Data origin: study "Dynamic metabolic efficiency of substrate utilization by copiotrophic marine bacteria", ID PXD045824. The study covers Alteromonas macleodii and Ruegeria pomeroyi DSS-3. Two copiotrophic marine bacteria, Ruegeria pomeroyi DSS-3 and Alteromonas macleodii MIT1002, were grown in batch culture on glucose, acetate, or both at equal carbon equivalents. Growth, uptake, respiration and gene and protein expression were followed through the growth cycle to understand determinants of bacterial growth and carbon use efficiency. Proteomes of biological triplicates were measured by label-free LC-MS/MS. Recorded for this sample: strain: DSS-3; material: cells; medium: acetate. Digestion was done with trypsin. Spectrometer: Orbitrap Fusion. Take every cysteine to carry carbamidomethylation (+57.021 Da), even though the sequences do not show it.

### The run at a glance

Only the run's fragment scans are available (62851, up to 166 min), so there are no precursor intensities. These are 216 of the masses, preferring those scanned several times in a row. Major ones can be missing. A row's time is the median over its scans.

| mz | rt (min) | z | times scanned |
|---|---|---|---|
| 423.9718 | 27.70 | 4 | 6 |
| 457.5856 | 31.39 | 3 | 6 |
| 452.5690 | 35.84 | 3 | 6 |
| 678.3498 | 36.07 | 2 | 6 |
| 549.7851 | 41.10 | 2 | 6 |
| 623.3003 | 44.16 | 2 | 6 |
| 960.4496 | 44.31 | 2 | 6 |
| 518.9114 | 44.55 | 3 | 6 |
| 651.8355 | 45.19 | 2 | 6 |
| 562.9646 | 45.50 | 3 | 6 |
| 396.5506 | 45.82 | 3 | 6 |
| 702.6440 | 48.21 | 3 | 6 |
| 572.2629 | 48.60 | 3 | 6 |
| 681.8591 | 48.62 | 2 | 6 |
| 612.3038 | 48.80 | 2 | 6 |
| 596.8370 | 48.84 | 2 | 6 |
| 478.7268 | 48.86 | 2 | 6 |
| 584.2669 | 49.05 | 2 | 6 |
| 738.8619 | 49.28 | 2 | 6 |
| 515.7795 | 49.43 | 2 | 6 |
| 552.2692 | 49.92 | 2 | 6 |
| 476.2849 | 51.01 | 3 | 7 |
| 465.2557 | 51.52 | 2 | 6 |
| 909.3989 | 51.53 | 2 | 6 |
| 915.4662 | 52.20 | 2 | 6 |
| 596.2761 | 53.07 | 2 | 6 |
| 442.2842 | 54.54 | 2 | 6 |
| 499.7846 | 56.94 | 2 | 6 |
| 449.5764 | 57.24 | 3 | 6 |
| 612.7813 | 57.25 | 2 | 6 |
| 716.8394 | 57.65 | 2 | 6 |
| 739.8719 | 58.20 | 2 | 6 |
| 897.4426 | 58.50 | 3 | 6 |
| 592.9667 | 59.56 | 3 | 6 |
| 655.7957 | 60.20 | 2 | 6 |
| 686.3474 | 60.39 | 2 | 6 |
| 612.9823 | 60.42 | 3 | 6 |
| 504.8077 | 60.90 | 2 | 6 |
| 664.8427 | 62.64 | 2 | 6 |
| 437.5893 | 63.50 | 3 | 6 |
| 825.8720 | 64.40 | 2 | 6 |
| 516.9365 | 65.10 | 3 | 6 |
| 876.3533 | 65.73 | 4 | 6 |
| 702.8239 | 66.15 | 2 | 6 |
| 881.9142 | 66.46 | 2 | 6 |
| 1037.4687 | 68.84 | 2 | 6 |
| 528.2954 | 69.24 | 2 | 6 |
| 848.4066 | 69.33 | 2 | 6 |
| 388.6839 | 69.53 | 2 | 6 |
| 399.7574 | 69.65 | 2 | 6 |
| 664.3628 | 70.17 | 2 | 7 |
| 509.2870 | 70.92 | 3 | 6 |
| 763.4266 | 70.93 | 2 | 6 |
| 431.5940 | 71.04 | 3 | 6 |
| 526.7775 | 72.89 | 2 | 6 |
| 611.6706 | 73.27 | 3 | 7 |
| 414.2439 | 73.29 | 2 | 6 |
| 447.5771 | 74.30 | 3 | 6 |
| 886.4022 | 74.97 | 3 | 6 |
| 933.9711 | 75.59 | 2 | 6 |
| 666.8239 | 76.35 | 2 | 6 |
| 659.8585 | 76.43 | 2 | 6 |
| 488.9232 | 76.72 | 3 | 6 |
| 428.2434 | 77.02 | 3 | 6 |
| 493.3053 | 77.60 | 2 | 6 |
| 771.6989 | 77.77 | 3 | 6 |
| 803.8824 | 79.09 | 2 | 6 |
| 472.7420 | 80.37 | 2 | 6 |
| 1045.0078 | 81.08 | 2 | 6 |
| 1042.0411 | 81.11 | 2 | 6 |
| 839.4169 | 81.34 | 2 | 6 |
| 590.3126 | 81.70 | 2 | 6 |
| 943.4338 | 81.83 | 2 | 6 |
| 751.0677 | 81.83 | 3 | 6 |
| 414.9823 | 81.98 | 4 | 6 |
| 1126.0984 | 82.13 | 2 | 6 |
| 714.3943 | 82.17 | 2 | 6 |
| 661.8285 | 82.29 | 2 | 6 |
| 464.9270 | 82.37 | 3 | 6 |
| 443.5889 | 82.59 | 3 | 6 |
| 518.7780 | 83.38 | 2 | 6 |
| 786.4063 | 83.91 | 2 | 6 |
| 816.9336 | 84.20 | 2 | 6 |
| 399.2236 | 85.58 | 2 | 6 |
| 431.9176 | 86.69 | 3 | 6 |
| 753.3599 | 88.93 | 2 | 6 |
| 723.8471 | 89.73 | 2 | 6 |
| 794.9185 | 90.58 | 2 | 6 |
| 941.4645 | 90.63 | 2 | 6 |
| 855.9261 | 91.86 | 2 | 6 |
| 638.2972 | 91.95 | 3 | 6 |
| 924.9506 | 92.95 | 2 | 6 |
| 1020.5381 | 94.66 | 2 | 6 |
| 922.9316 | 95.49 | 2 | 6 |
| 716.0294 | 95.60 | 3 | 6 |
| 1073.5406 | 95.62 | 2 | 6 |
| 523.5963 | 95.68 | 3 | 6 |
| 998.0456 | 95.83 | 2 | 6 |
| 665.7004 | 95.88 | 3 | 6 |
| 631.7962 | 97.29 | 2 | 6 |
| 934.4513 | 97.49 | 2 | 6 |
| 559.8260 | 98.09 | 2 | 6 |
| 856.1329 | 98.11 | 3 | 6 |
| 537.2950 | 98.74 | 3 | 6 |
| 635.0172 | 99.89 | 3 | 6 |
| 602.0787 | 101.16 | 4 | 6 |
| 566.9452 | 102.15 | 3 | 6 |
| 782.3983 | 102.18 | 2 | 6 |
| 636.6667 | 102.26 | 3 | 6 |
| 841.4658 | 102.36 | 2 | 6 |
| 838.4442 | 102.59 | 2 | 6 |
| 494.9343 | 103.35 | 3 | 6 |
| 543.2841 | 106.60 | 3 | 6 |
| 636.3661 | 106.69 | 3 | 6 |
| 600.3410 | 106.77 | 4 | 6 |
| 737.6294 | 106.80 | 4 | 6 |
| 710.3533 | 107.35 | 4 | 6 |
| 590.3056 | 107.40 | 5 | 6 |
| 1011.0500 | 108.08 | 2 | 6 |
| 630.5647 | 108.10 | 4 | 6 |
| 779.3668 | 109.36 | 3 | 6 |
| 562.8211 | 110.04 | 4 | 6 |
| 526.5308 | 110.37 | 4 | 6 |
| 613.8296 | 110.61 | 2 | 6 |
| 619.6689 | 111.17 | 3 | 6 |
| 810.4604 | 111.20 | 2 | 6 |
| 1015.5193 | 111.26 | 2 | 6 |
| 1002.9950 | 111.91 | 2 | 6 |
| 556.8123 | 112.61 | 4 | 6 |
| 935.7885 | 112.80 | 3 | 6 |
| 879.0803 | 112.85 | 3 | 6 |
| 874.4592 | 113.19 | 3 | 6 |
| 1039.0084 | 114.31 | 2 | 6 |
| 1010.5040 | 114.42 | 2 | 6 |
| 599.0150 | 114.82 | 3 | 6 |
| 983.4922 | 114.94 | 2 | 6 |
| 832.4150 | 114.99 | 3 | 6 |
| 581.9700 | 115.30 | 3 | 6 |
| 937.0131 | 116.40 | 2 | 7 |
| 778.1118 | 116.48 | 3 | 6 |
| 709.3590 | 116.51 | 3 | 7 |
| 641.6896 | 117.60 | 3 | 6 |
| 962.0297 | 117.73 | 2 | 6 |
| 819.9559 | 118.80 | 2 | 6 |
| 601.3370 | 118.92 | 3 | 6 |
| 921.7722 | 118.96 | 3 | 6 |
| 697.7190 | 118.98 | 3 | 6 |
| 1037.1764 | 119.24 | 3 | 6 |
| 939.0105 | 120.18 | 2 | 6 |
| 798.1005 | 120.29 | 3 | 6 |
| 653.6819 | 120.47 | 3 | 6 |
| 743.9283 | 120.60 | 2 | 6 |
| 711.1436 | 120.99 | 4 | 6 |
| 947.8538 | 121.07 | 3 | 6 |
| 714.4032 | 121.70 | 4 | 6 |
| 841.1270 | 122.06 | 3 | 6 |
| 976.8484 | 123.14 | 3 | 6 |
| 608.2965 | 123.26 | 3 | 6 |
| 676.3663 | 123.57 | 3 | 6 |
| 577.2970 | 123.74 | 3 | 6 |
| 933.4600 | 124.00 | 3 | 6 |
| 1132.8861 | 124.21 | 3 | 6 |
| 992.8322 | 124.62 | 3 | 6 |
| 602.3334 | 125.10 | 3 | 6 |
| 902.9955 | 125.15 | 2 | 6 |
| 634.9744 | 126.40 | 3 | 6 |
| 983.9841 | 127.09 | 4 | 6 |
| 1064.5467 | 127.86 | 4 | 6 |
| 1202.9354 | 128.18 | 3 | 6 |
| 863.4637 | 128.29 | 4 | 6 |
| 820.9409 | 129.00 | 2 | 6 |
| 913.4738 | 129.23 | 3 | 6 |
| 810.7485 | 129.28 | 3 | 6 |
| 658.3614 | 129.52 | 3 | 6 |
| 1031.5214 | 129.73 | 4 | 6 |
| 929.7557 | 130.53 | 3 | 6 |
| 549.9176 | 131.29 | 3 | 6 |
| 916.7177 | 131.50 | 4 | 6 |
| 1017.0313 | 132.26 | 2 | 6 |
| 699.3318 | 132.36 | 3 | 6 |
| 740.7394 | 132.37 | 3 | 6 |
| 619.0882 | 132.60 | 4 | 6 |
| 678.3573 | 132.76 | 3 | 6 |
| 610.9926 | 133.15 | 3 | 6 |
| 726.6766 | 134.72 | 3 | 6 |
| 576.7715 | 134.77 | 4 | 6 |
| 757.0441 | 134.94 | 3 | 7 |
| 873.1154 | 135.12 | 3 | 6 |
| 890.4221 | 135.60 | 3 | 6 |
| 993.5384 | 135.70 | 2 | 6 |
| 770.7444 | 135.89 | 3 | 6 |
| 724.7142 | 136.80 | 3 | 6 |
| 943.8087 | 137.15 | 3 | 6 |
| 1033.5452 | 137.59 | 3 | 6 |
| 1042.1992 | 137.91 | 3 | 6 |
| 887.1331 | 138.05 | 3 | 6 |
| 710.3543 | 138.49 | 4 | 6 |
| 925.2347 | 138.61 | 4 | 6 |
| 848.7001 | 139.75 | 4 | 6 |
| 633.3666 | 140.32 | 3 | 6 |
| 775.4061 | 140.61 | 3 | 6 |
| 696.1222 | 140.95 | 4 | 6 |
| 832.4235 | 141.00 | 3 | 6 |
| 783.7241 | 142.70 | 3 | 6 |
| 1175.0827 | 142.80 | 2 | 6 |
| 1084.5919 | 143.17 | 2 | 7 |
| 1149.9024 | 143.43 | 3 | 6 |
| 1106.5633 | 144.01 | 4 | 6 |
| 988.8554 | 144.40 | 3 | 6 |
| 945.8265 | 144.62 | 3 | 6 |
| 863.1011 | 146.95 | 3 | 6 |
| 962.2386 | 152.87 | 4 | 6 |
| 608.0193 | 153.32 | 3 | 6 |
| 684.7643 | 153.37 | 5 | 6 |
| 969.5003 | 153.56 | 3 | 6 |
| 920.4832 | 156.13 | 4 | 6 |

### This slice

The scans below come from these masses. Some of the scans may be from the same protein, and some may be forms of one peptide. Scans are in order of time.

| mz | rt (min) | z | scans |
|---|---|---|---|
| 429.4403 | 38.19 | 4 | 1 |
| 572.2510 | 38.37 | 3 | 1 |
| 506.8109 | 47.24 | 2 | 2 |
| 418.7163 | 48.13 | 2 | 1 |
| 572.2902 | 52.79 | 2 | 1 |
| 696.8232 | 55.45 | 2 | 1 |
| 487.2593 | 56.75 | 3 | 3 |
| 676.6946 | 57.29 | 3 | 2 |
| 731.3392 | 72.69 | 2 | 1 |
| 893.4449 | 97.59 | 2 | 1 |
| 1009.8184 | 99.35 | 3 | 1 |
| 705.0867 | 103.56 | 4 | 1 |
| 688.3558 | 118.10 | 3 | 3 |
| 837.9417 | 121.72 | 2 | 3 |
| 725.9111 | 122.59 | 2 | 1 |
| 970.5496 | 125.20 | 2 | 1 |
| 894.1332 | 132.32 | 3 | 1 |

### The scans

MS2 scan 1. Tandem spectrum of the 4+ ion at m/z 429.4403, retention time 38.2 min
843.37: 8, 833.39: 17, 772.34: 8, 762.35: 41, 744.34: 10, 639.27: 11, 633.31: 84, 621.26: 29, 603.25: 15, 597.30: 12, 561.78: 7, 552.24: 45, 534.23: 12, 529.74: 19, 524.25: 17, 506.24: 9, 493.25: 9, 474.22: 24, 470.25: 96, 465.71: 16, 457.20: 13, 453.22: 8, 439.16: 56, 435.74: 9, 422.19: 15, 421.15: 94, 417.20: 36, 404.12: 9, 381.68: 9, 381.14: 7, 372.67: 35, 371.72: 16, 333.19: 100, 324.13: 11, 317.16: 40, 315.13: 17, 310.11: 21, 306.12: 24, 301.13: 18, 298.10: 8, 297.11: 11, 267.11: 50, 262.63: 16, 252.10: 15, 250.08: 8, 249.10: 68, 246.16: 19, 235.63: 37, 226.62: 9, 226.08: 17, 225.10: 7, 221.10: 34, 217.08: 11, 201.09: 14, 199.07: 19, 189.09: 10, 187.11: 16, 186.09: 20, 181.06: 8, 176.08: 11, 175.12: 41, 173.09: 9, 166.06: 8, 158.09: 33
Explained peaks:
175.12 y1
246.16 y2
333.19 y3
470.25 y4
235.63 y4++
633.31 y5
317.16 y5++
762.35 y6
381.68 y6++
833.39 y7
417.20 y7++
474.22 y8++
267.11 b2
324.13 b3
439.16 b4
552.24 b5
639.27 b6
158.09 y1-NH3
453.22 y4-NH3
226.62 y4-H2O++
744.34 y6-H2O
372.67 y6-H2O++
465.71 y8-NH3++
529.74 y9-H2O++
249.10 b2-H2O
306.12 b3-H2O
421.15 b4-H2O
534.23 b5-H2O
621.26 b6-H2O
524.25 a5
173.09 int(AE-CO)
186.09 int(NA)
189.09 int(SE-CO)
199.07 int(SE-H2O)
201.09 int(AE)
217.08 int(SE)
225.10 int(HS)
301.13 int(YH)
310.11 int(HGD)
315.13 int(ENA)
ID: EHGDLSENAEYHSAR - 99%
Protein: Transcription elongation factor GreA (greA, Q5LXA4)

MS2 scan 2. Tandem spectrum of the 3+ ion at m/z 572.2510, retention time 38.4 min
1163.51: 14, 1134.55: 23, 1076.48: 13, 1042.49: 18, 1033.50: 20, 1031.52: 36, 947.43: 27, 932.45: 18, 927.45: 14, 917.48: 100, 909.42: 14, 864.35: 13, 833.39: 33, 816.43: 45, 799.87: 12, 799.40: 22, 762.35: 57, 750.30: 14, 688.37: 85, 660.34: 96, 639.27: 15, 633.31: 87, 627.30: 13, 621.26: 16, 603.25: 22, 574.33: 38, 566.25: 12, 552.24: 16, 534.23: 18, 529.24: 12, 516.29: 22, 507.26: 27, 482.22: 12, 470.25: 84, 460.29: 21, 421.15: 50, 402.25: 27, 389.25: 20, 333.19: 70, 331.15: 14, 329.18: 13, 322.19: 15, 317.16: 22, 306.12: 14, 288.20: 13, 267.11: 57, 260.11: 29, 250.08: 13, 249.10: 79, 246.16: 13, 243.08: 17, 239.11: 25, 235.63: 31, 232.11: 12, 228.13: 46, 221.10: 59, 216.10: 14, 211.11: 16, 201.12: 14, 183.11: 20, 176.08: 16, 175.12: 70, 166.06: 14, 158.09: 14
Same neutral mass as scan 1, in a different charge state and at about the same time. The peaks in common include scan 1's y2, y3, y4, y4++, y5, y5++, y6 and y7.
Explained peaks:
175.12 y1
246.16 y2
333.19 y3
470.25 y4
235.63 y4++
633.31 y5
317.16 y5++
762.35 y6
833.39 y7
947.43 y8
1076.48 y9
1163.51 y10
529.24 y14+++
267.11 b2
552.24 b5
639.27 b6
158.09 y1-NH3
249.10 b2-H2O
306.12 b3-H2O
421.15 b4-H2O
534.23 b5-H2O
621.26 b6-H2O
750.30 b7-H2O
864.35 b8-H2O
239.11 a2
566.25 parent-H2O+++
183.11 int(LS-H2O)
201.12 int(LS)
ID: EHGDLSENAEYHSAR - 99%
Protein: Transcription elongation factor GreA (greA, Q5LXA4)
Likely interfering peptide: INTQNNATLR, 2+, precursor 572.81. Ions: b2 228.13, y2 288.20, b3 329.18, y3 389.25, y4 460.29, y5 574.33, y6 688.37, y7 816.43, y8 917.48, y9 1031.52

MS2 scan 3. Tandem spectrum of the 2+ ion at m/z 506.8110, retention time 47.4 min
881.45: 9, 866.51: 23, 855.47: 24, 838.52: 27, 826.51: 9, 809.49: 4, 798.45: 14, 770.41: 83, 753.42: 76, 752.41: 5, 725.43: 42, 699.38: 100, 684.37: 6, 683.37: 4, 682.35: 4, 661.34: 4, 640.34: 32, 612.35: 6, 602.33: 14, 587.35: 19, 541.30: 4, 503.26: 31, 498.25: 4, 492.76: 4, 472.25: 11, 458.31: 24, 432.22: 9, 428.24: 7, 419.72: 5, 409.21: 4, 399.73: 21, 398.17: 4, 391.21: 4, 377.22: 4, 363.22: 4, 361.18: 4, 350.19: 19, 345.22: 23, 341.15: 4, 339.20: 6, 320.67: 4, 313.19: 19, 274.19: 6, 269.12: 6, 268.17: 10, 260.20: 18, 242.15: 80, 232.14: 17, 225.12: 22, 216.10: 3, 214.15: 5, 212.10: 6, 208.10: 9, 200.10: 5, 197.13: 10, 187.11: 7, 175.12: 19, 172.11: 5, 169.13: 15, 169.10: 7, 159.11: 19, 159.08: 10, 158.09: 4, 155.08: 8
Explained peaks:
260.20 y2
826.51 y7
187.11 b2
472.25 b4
640.34 b6
320.67 b6++
753.42 b7
377.22 b7++
866.51 b8
809.49 y7-NH3
169.10 b2-H2O
159.11 a2
612.35 a6
725.43 a7
838.52 a8
ID: SVERPAIIK - 99%
Protein: Transcription elongation factor GreA (greA, Q5LXA4)
Likely interfering peptide: LQAPVAAEGR, 2+, precursor 506.28. Ions: y1 175.12, y2 232.14, b2 242.15, b3 313.19, y3 361.18, y4 432.22, y5 503.26, y6 602.33, y7 699.38, y8 770.41

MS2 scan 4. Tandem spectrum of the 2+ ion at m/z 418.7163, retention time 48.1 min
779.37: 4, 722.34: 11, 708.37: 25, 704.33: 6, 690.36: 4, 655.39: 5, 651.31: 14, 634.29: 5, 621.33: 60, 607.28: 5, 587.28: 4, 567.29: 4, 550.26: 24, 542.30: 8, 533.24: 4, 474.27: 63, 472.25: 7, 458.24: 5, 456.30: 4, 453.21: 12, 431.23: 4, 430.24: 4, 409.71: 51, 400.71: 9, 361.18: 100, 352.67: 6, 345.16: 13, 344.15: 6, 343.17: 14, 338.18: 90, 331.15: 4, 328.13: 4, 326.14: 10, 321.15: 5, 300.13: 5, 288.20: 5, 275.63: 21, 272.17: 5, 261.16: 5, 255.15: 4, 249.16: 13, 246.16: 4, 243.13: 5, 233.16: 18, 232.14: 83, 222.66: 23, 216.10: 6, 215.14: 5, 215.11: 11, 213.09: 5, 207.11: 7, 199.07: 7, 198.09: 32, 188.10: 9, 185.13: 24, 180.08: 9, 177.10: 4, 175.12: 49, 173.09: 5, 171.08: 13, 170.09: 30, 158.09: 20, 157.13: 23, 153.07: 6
Explained peaks:
175.12 y1
232.14 y2
361.18 y3
474.27 y4
621.33 y5
708.37 y6
216.10 b2
158.09 y1-NH3
215.11 y2-NH3
343.17 y3-H2O
344.15 y3-NH3
690.36 y6-H2O
198.09 b2-H2O
199.07 b2-NH3
345.16 b3-H2O
458.24 b4-H2O
587.28 b5-H2O
188.10 a2
409.71 parent-H2O++
215.14 int(IE-CO)
233.16 int(FI-CO)
243.13 int(IE)
261.16 int(FI)
ID: QSFIEGR - 99%
Protein: Transcription elongation factor GreA (greA, Q5LXA4)
Likely interfering peptide: LATPDYR, 2+, precursor 418.22. Ions: b2 185.13, y2 338.18, y3 453.21, y4 550.26, y5 651.31, y6 722.34

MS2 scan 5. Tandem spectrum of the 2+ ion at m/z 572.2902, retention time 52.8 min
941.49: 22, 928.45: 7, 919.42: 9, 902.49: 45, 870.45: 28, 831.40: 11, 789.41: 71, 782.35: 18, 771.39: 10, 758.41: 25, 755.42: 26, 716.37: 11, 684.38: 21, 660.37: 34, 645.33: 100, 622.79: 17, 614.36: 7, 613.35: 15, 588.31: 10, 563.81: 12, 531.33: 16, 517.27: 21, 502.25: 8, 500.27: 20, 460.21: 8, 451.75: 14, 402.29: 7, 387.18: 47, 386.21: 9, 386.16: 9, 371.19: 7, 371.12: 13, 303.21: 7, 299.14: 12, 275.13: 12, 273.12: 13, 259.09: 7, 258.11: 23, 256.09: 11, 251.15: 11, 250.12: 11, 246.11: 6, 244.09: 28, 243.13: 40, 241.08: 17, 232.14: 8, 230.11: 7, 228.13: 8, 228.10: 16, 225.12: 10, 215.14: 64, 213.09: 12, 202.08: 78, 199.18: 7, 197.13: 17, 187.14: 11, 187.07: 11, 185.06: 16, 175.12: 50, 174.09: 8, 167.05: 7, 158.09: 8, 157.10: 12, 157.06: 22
Explained peaks:
175.12 y1
517.27 y5
588.31 y6
645.33 y7
758.41 y8
258.11 b3
158.09 y1-NH3
273.12 y2-NH3
230.11 a3
228.13 int(GGL)
ID: AADQIGAGGLDR - 99%
Protein: Permease, putative (SPO2182, Q5LRE8)
Likely interfering peptide: ELIEEEVKR, 2+, precursor 572.81. Ions: b2 243.13, y2 303.21, y4 531.33, y5 660.37, y6 789.41, y7 902.49

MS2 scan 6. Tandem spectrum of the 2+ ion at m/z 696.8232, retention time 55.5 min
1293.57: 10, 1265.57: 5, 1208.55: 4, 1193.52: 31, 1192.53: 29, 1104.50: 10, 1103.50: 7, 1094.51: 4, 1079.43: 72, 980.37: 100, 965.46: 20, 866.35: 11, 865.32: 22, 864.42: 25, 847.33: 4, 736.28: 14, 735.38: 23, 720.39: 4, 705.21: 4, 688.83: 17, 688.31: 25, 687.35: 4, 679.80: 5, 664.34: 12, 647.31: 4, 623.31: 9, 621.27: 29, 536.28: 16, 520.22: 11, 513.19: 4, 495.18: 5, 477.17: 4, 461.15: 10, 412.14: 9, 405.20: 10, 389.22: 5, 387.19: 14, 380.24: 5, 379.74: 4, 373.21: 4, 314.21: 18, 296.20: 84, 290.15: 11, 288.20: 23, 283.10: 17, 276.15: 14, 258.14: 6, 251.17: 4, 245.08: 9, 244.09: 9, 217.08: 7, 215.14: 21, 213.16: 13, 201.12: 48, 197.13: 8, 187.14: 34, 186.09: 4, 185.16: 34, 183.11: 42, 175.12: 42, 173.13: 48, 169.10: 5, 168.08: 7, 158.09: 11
Explained peaks:
276.15 y2
405.20 y3
520.22 y4
621.27 y5
980.37 y8
1079.43 y9
1192.53 y10
1293.57 y11
201.12 b2
314.21 b3
258.14 y2-H2O
387.19 y3-H2O
847.33 y7-H2O
183.11 b2-H2O
296.20 b3-H2O
173.13 a2
688.31 parent-NH3++
185.16 int(LV-CO)
187.14 int(TL-CO)
197.13 int(TL-H2O)
213.16 int(LV)
215.14 int(TL)
217.08 int(DT)
245.08 int(DE)
461.15 int(DEDT)
1193.52 y10 iso1
ID: VTLVDEDTDEEK - 99%
Protein: Transcription elongation factor GreA (greA, Q5LXA4)
Likely interfering peptide: QGNETEAQFVDR, 2+, precursor 697.32. Ions: y1 175.12, b2 186.09, y2 290.15, y3 389.22, y4 536.28, y5 664.34, y6 735.38, y7 864.42, y8 965.46, y9 1094.51, b10 1104.50, y10 1208.55, y11 1265.57

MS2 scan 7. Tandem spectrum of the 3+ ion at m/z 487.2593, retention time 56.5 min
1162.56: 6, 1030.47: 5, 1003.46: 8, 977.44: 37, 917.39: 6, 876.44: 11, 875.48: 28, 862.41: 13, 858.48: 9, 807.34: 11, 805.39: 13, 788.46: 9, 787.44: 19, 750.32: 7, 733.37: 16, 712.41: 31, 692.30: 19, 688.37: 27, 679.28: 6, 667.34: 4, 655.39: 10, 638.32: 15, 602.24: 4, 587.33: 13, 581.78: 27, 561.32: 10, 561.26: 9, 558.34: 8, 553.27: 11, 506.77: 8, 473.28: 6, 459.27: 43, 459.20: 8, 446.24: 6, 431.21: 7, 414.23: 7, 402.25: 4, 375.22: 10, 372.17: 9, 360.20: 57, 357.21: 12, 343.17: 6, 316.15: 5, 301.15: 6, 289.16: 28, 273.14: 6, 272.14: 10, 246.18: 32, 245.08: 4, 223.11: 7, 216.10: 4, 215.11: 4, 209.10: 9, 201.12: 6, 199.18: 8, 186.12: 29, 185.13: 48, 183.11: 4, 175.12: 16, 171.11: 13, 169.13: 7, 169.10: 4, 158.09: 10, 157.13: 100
Explained peaks:
246.18 y2
375.22 y3
561.32 y5
733.37 y7
862.41 y8
977.44 y9
553.27 y10++
1162.56 y11
581.78 y11++
638.32 y12++
185.13 b2
357.21 y3-H2O
157.13 a2
301.15 int(GKD)
316.15 int(SVE)
414.23 int(IGKD)
ID: ALIGKDEGDSVEVK - 99%
Protein: Transcription elongation factor GreA (greA, Q5LXA4)
Likely interfering peptide: GASYAHYGPVVAGGR, 3+, precursor 487.91. Ions: y1 175.12, b3 216.10, y3 289.16, y4 360.20, y5 459.27, y6 558.34, y7 655.39, y8 712.41, b7 750.32, b8 807.34, y9 875.48, b10 1003.46

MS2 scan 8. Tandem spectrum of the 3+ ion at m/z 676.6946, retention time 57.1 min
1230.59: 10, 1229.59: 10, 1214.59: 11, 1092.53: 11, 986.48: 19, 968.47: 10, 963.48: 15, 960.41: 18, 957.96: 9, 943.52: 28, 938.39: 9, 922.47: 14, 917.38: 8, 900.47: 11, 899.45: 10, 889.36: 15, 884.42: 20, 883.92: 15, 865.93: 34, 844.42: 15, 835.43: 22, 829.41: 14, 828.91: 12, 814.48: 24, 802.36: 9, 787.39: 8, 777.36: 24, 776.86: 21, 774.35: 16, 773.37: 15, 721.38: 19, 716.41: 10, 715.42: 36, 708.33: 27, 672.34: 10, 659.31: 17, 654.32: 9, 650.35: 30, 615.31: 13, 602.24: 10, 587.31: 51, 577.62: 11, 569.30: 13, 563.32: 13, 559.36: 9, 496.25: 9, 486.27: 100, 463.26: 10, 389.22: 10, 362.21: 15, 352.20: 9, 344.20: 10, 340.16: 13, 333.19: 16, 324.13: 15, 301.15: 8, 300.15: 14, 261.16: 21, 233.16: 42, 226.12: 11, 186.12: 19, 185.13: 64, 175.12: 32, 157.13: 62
Relative to scan 7, the neutral mass is about 568.31 Da heavier. Shared peaks include scan 7's b2. Shifted by that mass, divided by the ion's charge: that scan's y2 to 814.48 (y8 here), y3 to 943.52 (y9 here), y11++ to 865.93 (y17++ here), y12++ to 922.47 (y18++ here).
Explained peaks:
389.22 y4
486.27 y5
587.31 y6
715.42 y7
814.48 y8
943.52 y9
773.37 y15++
865.93 y17++
577.62 y17+++
922.47 y18++
185.13 b2
899.45 b9
986.48 b10
1214.59 b12
721.38 b14++
569.30 y6-H2O
463.26 y9-H2O++
828.91 y16-NH3++
233.16 b5-H2O++
968.47 b10-H2O
157.13 a2
186.12 int(GK)
301.15 int(GKD)
340.16 int(PGGQ)
829.41 y16-NH3++ iso1
ID: ALIGKDEGDSVEVKTPGGQK - 90%
Protein: Transcription elongation factor GreA (greA, Q5LXA4)
Likely interfering peptide: IFTLHADHEQNASTSTVR, 3+, precursor 676.34. Ions: y1 175.12, b2 261.16, b3 362.21, y5 563.32, y6 650.35, y8 835.43, y9 963.48, y10 1092.53, y11 1229.59

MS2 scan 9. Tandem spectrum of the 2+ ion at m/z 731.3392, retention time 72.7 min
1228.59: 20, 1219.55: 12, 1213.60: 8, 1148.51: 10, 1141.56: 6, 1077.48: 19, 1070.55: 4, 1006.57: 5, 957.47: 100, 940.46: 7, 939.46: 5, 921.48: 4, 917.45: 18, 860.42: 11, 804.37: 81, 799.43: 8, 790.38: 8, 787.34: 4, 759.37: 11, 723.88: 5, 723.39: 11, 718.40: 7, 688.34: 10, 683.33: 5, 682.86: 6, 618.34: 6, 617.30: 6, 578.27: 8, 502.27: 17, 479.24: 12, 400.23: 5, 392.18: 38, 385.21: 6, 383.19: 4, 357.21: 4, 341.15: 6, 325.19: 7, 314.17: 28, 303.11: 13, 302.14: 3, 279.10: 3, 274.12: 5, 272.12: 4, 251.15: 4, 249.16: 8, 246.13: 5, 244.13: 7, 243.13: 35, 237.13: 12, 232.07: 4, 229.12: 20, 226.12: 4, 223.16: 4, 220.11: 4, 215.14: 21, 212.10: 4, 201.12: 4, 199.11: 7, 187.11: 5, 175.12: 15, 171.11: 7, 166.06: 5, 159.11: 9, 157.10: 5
Explained peaks:
175.12 y1
578.27 y5
804.37 y7
917.45 y8
1077.48 y9
1148.51 y10
1219.55 y11
243.13 b2
314.17 b3
385.21 b4
787.34 y7-NH3
215.14 a2
357.21 a4
272.12 int(EAA)
303.11 int(AAC)
341.15 int(PEN)
ID: LEAACLPENMASR - 90%
Protein: Ribosomal-protein-alanine acetyltransferase, putative (SPO3069, Q5LNY4)

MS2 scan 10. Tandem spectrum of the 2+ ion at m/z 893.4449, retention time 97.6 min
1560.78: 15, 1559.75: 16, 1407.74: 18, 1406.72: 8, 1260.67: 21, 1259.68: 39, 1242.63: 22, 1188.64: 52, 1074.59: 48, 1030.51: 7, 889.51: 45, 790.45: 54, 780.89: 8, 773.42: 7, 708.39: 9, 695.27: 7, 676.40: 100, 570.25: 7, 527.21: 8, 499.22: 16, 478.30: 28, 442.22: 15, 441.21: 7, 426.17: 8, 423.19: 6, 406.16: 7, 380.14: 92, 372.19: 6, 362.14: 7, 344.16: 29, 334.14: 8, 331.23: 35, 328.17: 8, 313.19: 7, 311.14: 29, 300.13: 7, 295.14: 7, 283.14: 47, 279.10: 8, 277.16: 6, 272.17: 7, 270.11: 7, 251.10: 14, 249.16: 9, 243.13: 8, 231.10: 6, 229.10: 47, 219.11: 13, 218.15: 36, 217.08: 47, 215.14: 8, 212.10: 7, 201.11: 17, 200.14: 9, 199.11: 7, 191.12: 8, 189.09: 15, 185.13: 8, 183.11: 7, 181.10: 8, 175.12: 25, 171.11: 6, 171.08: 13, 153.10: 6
Explained peaks:
218.15 y2
331.23 y3
478.30 y4
676.40 y6
790.45 y7
889.51 y8
1074.59 y10
1188.64 y11
1259.68 y12
217.08 b2
380.14 b3
527.21 b4
200.14 y2-H2O
773.42 y7-NH3
362.14 b3-H2O
695.27 b6-NH3
189.09 a2
499.22 a4
171.11 int(PT-CO)
181.10 int(PT-H2O)
185.13 int(LA)
191.12 int(FA-CO)
199.11 int(PT)
212.10 int(NP)
219.11 int(FA)
251.10 int(DY-CO)
279.10 int(DY)
283.14 int(YF-CO)
300.13 int(NGQ)
311.14 int(YF)
426.17 int(DYF)
ID: TDYFANGQVNPTFLAK - 99%
Protein: Oxidoreductase, aldo/keto reductase family protein (SPO1298, Q5LTW4)

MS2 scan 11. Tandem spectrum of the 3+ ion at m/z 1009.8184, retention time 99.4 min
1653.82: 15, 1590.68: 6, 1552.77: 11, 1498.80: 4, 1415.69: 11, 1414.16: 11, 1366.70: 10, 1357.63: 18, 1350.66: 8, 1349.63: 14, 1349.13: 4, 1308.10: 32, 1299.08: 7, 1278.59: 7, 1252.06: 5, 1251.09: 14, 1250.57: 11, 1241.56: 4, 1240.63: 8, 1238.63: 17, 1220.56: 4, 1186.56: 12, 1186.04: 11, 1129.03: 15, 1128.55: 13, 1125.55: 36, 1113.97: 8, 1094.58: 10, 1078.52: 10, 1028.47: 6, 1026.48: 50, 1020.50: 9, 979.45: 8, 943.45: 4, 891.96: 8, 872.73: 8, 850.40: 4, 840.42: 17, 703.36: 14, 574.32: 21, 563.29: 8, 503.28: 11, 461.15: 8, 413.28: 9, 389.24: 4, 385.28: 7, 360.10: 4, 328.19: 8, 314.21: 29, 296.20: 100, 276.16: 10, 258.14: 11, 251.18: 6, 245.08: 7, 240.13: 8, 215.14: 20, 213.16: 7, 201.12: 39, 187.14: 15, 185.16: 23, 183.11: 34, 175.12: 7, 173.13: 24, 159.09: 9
Against scan 6, the neutral mass is about 1634.80 Da heavier. Recurring here: that scan's b2, b3 and y2.
Explained peaks:
276.16 y2
389.24 y3
503.28 y4
574.32 y5
703.36 y6
840.42 y7
1026.48 y9
1125.55 y10
563.29 y10++
1238.63 y11
1366.70 y12
1552.77 y13
1653.82 y14
1020.50 y17++
1128.55 y19++
1186.04 y20++
1250.57 y21++
1308.10 y22++
1357.63 y23++
1414.16 y24++
201.12 b2
314.21 b3
413.28 b4
258.14 y2-H2O
1241.56 y21-H2O++
1299.08 y22-H2O++
1349.13 y23-NH3++
183.11 b2-H2O
296.20 b3-H2O
943.45 b16-NH3++
173.13 a2
385.28 a4
185.16 int(LV-CO)
187.14 int(TL-CO)
213.16 int(LV)
215.14 int(TL)
245.08 int(DE)
328.19 int(LVD)
360.10 int(DED)
461.15 int(DEDT)
159.09 Imm-W
ID: VTLVDEDTDEEKTWQIVGEHEANIEK - 99%
Protein: Transcription elongation factor GreA (greA, Q5LXA4)

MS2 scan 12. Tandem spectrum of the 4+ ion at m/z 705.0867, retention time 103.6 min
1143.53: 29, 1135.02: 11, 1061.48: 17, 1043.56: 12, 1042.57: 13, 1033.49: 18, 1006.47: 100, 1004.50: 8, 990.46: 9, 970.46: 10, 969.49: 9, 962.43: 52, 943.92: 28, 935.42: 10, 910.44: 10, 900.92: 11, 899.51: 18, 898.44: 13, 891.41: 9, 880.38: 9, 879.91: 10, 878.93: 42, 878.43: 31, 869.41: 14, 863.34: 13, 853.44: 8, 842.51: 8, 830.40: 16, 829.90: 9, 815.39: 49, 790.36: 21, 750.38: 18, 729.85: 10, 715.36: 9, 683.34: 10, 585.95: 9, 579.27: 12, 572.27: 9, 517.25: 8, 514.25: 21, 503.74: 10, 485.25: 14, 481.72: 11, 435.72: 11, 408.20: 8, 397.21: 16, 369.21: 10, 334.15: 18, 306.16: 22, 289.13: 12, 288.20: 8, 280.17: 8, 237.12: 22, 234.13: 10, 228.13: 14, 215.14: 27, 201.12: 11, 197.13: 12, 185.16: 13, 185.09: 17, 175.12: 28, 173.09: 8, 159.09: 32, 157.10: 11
Explained peaks: no ion series assigned
ID: no confident match

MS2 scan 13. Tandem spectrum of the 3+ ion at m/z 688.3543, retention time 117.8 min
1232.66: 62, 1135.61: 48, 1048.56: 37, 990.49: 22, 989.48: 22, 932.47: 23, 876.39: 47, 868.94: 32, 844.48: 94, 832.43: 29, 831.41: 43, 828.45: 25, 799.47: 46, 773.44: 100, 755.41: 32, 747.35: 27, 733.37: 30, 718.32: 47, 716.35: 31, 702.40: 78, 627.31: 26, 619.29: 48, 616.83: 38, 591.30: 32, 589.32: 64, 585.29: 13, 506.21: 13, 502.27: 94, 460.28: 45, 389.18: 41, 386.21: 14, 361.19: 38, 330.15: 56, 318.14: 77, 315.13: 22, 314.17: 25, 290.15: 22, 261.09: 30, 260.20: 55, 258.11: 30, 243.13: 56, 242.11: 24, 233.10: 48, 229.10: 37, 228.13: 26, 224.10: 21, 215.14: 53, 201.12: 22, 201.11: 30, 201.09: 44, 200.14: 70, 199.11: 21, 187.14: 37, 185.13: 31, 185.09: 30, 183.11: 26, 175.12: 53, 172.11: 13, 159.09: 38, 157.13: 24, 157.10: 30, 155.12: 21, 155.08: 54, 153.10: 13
Explained peaks:
260.20 y2
460.28 y4
589.32 y5
702.40 y6
773.44 y7
844.48 y8
1048.56 y10
1135.61 y11
1232.66 y12
616.83 y12++
261.09 b2
389.18 b3
502.27 b4
831.41 b7
233.10 a2
361.19 a3
224.10 int(PSG-H2O)
242.11 int(PSG)
290.15 int(FAA)
314.17 int(ALE)
330.15 int(PMT)
ID: MEKIPMTPSGFAALEAELK - 99%
Protein: Transcription elongation factor GreA (greA, Q5LXA4)

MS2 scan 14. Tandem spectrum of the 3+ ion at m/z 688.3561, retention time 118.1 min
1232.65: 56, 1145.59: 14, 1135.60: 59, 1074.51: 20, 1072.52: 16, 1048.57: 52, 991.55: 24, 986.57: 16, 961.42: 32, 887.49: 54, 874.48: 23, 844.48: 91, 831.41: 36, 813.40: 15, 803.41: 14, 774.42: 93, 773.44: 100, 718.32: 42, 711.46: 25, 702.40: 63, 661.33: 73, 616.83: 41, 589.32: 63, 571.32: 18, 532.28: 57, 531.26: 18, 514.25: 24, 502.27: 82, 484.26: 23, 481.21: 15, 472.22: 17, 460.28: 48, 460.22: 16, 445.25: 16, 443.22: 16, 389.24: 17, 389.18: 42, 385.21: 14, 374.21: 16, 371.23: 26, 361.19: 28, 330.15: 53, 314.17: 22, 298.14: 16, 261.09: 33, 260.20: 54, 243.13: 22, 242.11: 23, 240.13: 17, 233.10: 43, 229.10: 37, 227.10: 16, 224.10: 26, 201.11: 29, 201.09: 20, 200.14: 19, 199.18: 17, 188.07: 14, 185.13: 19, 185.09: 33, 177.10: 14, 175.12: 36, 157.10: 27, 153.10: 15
The same precursor as scan 13 and at about the same time. The peaks in common include that scan's y5, y6, y7, y8, y10, y11, y12 and y12++.
Explained peaks:
260.20 y2
389.24 y3
460.28 y4
589.32 y5
702.40 y6
773.44 y7
844.48 y8
991.55 y9
1048.57 y10
1135.60 y11
1232.65 y12
616.83 y12++
261.09 b2
389.18 b3
502.27 b4
831.41 b7
1072.52 b10
371.23 y3-H2O
484.26 b4-H2O
813.40 b7-H2O
233.10 a2
361.19 a3
803.41 a7
157.10 int(PS-CO)
185.09 int(PS)
185.13 int(AL)
201.09 int(EA)
201.11 int(PM-CO)
224.10 int(PSG-H2O)
229.10 int(PM)
242.11 int(PSG)
243.13 int(LE)
314.17 int(ALE)
330.15 int(PMT)
443.22 int(LEAE)
460.22 int(PSGFA)
531.26 int(PSGFAA)
ID: MEKIPMTPSGFAALEAELK - 99%
Protein: Transcription elongation factor GreA (greA, Q5LXA4)

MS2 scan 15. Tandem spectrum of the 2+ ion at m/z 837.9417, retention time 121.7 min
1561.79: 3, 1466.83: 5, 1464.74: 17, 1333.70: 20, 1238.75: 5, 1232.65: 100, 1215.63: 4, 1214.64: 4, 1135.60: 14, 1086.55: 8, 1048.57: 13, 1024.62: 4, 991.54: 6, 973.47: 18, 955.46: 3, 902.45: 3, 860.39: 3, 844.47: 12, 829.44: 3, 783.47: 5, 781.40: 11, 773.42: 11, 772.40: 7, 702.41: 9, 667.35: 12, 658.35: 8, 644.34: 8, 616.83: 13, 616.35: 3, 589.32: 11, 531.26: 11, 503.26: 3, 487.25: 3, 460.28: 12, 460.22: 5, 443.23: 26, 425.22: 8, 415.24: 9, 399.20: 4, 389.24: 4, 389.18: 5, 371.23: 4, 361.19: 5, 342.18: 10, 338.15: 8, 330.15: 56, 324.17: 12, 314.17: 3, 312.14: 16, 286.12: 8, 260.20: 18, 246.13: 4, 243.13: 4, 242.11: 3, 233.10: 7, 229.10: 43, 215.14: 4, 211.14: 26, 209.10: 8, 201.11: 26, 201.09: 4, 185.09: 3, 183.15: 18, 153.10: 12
Against scan 13, the neutral mass is about 388.17 Da lighter. Shared peaks include scan 13's y4, y5, y6, y8, y10, y11, y12 and y12++. Shifted by that mass: that scan's b7 to 443.23 (b4 here).
Explained peaks:
260.20 y2
389.24 y3
460.28 y4
589.32 y5
702.41 y6
844.47 y8
991.54 y9
1048.57 y10
1135.60 y11
1232.65 y12
616.83 y12++
1333.70 y13
667.35 y13++
1464.74 y14
1561.79 y15
781.40 y15++
211.14 b2
342.18 b3
443.23 b4
902.45 b9
371.23 y3-H2O
1214.64 y12-H2O
658.35 y13-H2O++
772.40 y15-H2O++
324.17 b3-H2O
425.22 b4-H2O
955.46 b10-H2O
183.15 a2
415.24 a4
185.09 int(PS)
201.09 int(EA)
201.11 int(PM-CO)
215.14 int(LE-CO)
229.10 int(PM)
233.10 int(MT)
242.11 int(PSG)
243.13 int(LE)
312.14 int(PMT-H2O)
314.17 int(ALE)
330.15 int(PMT)
389.18 int(PSGF)
460.22 int(PSGFA)
531.26 int(PSGFAA)
ID: IPMTPSGFAALEAELK - 99%
Protein: Transcription elongation factor GreA (greA, Q5LXA4)

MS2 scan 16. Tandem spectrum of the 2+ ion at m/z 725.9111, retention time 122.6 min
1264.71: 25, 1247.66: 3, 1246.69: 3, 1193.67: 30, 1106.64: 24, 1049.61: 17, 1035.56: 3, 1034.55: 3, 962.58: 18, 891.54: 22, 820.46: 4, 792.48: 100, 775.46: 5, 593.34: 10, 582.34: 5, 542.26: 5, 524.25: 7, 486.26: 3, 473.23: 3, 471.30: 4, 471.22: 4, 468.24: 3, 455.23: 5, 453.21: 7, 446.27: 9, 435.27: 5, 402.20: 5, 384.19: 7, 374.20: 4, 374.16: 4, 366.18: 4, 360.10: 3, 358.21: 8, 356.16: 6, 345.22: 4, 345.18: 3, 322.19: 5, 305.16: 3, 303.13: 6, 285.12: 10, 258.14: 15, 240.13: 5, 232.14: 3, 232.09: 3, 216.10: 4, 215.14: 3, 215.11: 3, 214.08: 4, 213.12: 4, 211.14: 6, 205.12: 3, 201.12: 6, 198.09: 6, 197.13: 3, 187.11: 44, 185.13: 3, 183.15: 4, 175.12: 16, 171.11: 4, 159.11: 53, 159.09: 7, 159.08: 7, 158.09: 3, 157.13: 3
Explained peaks:
175.12 y1
322.19 y2
435.27 y3
582.34 y4
792.48 y6
891.54 y7
446.27 y7++
962.58 y8
1049.61 y9
1106.64 y10
1193.67 y11
1264.71 y12
187.11 b2
258.14 b3
345.18 b4
402.20 b5
158.09 y1-NH3
305.16 y2-NH3
775.46 y6-NH3
1246.69 y12-H2O
240.13 b3-H2O
384.19 b5-H2O
471.22 b6-H2O
542.26 b7-H2O
159.11 a2
374.20 a5
159.08 int(AS)
171.11 int(VA)
183.15 int(PL-CO)
197.13 int(VP)
198.09 int(ASG-H2O)
211.14 int(PL)
214.08 int(SGS-H2O)
216.10 int(ASG)
232.09 int(SGS)
303.13 int(ASGS)
358.21 int(PLF)
471.30 int(PLFL)
ID: SVASGSAVPLFLFR - 90%
Protein: Ribosomal-protein-alanine acetyltransferase, putative (SPO3069, Q5LNY4)

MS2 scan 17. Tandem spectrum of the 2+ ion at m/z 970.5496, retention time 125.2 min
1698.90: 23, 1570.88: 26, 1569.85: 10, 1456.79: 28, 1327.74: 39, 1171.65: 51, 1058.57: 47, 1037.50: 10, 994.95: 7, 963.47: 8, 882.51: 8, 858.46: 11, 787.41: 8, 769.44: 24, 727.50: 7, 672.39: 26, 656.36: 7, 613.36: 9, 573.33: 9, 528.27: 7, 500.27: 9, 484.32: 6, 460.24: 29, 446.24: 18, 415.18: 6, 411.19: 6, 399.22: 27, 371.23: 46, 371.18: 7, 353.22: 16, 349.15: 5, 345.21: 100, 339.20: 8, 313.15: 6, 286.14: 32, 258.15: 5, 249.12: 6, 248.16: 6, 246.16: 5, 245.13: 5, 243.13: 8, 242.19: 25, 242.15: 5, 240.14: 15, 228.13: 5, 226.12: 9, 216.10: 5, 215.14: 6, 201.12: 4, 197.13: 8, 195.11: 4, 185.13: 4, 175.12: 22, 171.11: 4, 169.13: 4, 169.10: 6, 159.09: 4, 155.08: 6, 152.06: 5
Explained peaks:
248.16 y2
345.21 y3
460.24 y4
573.33 y5
672.39 y6
787.41 y7
858.46 y8
1058.57 y10
1171.65 y11
1327.74 y13
1456.79 y14
1569.85 y15
1698.90 y16
242.19 b2
371.23 b3
484.32 b4
613.36 b5
769.44 b7
353.22 b3-H2O
185.13 int(LA)
201.12 int(LS)
215.14 int(EL-CO)
240.14 int(KE-H2O)
243.13 int(EL)
258.15 int(KE)
286.14 int(EGV)
399.22 int(LEGV)
500.27 int(KELE)
ID: IKELEGVLSLADVIDPTK - 99%
Protein: Transcription elongation factor GreA (greA, Q5LXA4)

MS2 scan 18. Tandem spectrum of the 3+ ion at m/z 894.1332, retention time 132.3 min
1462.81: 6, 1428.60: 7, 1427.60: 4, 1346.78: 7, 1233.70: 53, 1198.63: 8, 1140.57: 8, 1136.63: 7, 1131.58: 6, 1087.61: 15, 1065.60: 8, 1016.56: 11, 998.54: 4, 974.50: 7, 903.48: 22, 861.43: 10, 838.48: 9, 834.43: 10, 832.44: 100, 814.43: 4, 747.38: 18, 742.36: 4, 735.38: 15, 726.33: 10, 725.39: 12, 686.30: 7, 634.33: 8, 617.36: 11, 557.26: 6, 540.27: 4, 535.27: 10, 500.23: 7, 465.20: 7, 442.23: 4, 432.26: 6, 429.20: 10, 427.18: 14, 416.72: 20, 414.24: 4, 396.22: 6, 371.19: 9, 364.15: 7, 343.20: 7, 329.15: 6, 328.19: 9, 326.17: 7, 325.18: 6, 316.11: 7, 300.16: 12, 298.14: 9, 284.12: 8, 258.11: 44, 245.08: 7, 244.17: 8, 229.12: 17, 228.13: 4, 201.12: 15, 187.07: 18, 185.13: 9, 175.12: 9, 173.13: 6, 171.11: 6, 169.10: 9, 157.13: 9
Explained peaks:
725.39 y6
838.48 y7
1065.60 y10
1136.63 y11
1233.70 y12
617.36 y12++
1346.78 y13
187.07 b2
258.11 b3
371.19 b4
442.23 b5
557.26 b6
686.30 b7
343.20 a4
414.24 a5
228.13 int(GAV)
300.16 int(DAL)
316.11 int(ADE)
326.17 int(DLP)
329.15 int(QEA)
364.15 int(TFD)
396.22 int(PAGAV)
429.20 int(LADE)
465.20 int(TTFD)
ID: ADALADEIATTFDLPAGAVIHQEALK - 90%
Protein: Permease, putative (SPO2182, Q5LRE8)

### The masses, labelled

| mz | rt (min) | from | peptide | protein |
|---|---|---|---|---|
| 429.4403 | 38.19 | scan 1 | EHGDLSENAEYHSAR | greA |
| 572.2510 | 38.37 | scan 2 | EHGDLSENAEYHSAR | greA |
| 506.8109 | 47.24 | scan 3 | SVERPAIIK | greA |
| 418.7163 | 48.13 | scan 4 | QSFIEGR | greA |
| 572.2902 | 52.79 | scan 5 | AADQIGAGGLDR | Permease, putative (Q5LRE8) |
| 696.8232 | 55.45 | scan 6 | VTLVDEDTDEEK | greA |
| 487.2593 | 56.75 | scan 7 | ALIGKDEGDSVEVK | greA |
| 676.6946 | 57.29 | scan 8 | ALIGKDEGDSVEVKTPGGQK | greA |
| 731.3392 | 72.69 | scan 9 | LEAACLPENMASR | Ribosomal-protein-alanine acetyltransferase, putative (Q5LNY4) |
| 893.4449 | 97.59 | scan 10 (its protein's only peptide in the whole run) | TDYFANGQVNPTFLAK | Oxidoreductase, aldo/keto reductase family protein (Q5LTW4) (rests on one peptide) |
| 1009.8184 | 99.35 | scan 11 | VTLVDEDTDEEKTWQIVGEHEANIEK | greA |
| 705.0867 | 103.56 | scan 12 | not assigned | - |
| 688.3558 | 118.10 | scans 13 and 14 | MEKIPMTPSGFAALEAELK | greA |
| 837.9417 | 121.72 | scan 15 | IPMTPSGFAALEAELK | greA |
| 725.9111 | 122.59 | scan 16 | SVASGSAVPLFLFR | Ribosomal-protein-alanine acetyltransferase, putative (Q5LNY4) |
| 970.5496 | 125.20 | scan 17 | IKELEGVLSLADVIDPTK | greA |
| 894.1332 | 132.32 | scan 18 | ADALADEIATTFDLPAGAVIHQEALK | Permease, putative (Q5LRE8) |

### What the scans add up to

- Scans 1, 2, 3, 4, 6, 7, 8, 11, 13, 14, 15 and 17: 10 peptides of Transcription elongation factor GreA (greA, Q5LXA4). These scans cover residues 1-19, 23-31, 38-52, 55-79, 90-115 and 127-146 of its 156 residues.
- Scans 5 and 18: 2 peptides of Permease, putative (SPO2182, Q5LRE8). These scans cover residues 51-62 and 632-657 of its 804 residues.
- Scans 9 and 16: 2 peptides of Ribosomal-protein-alanine acetyltransferase, putative (SPO3069, Q5LNY4). These scans cover residues 66-79 and 138-150 of its 194 residues.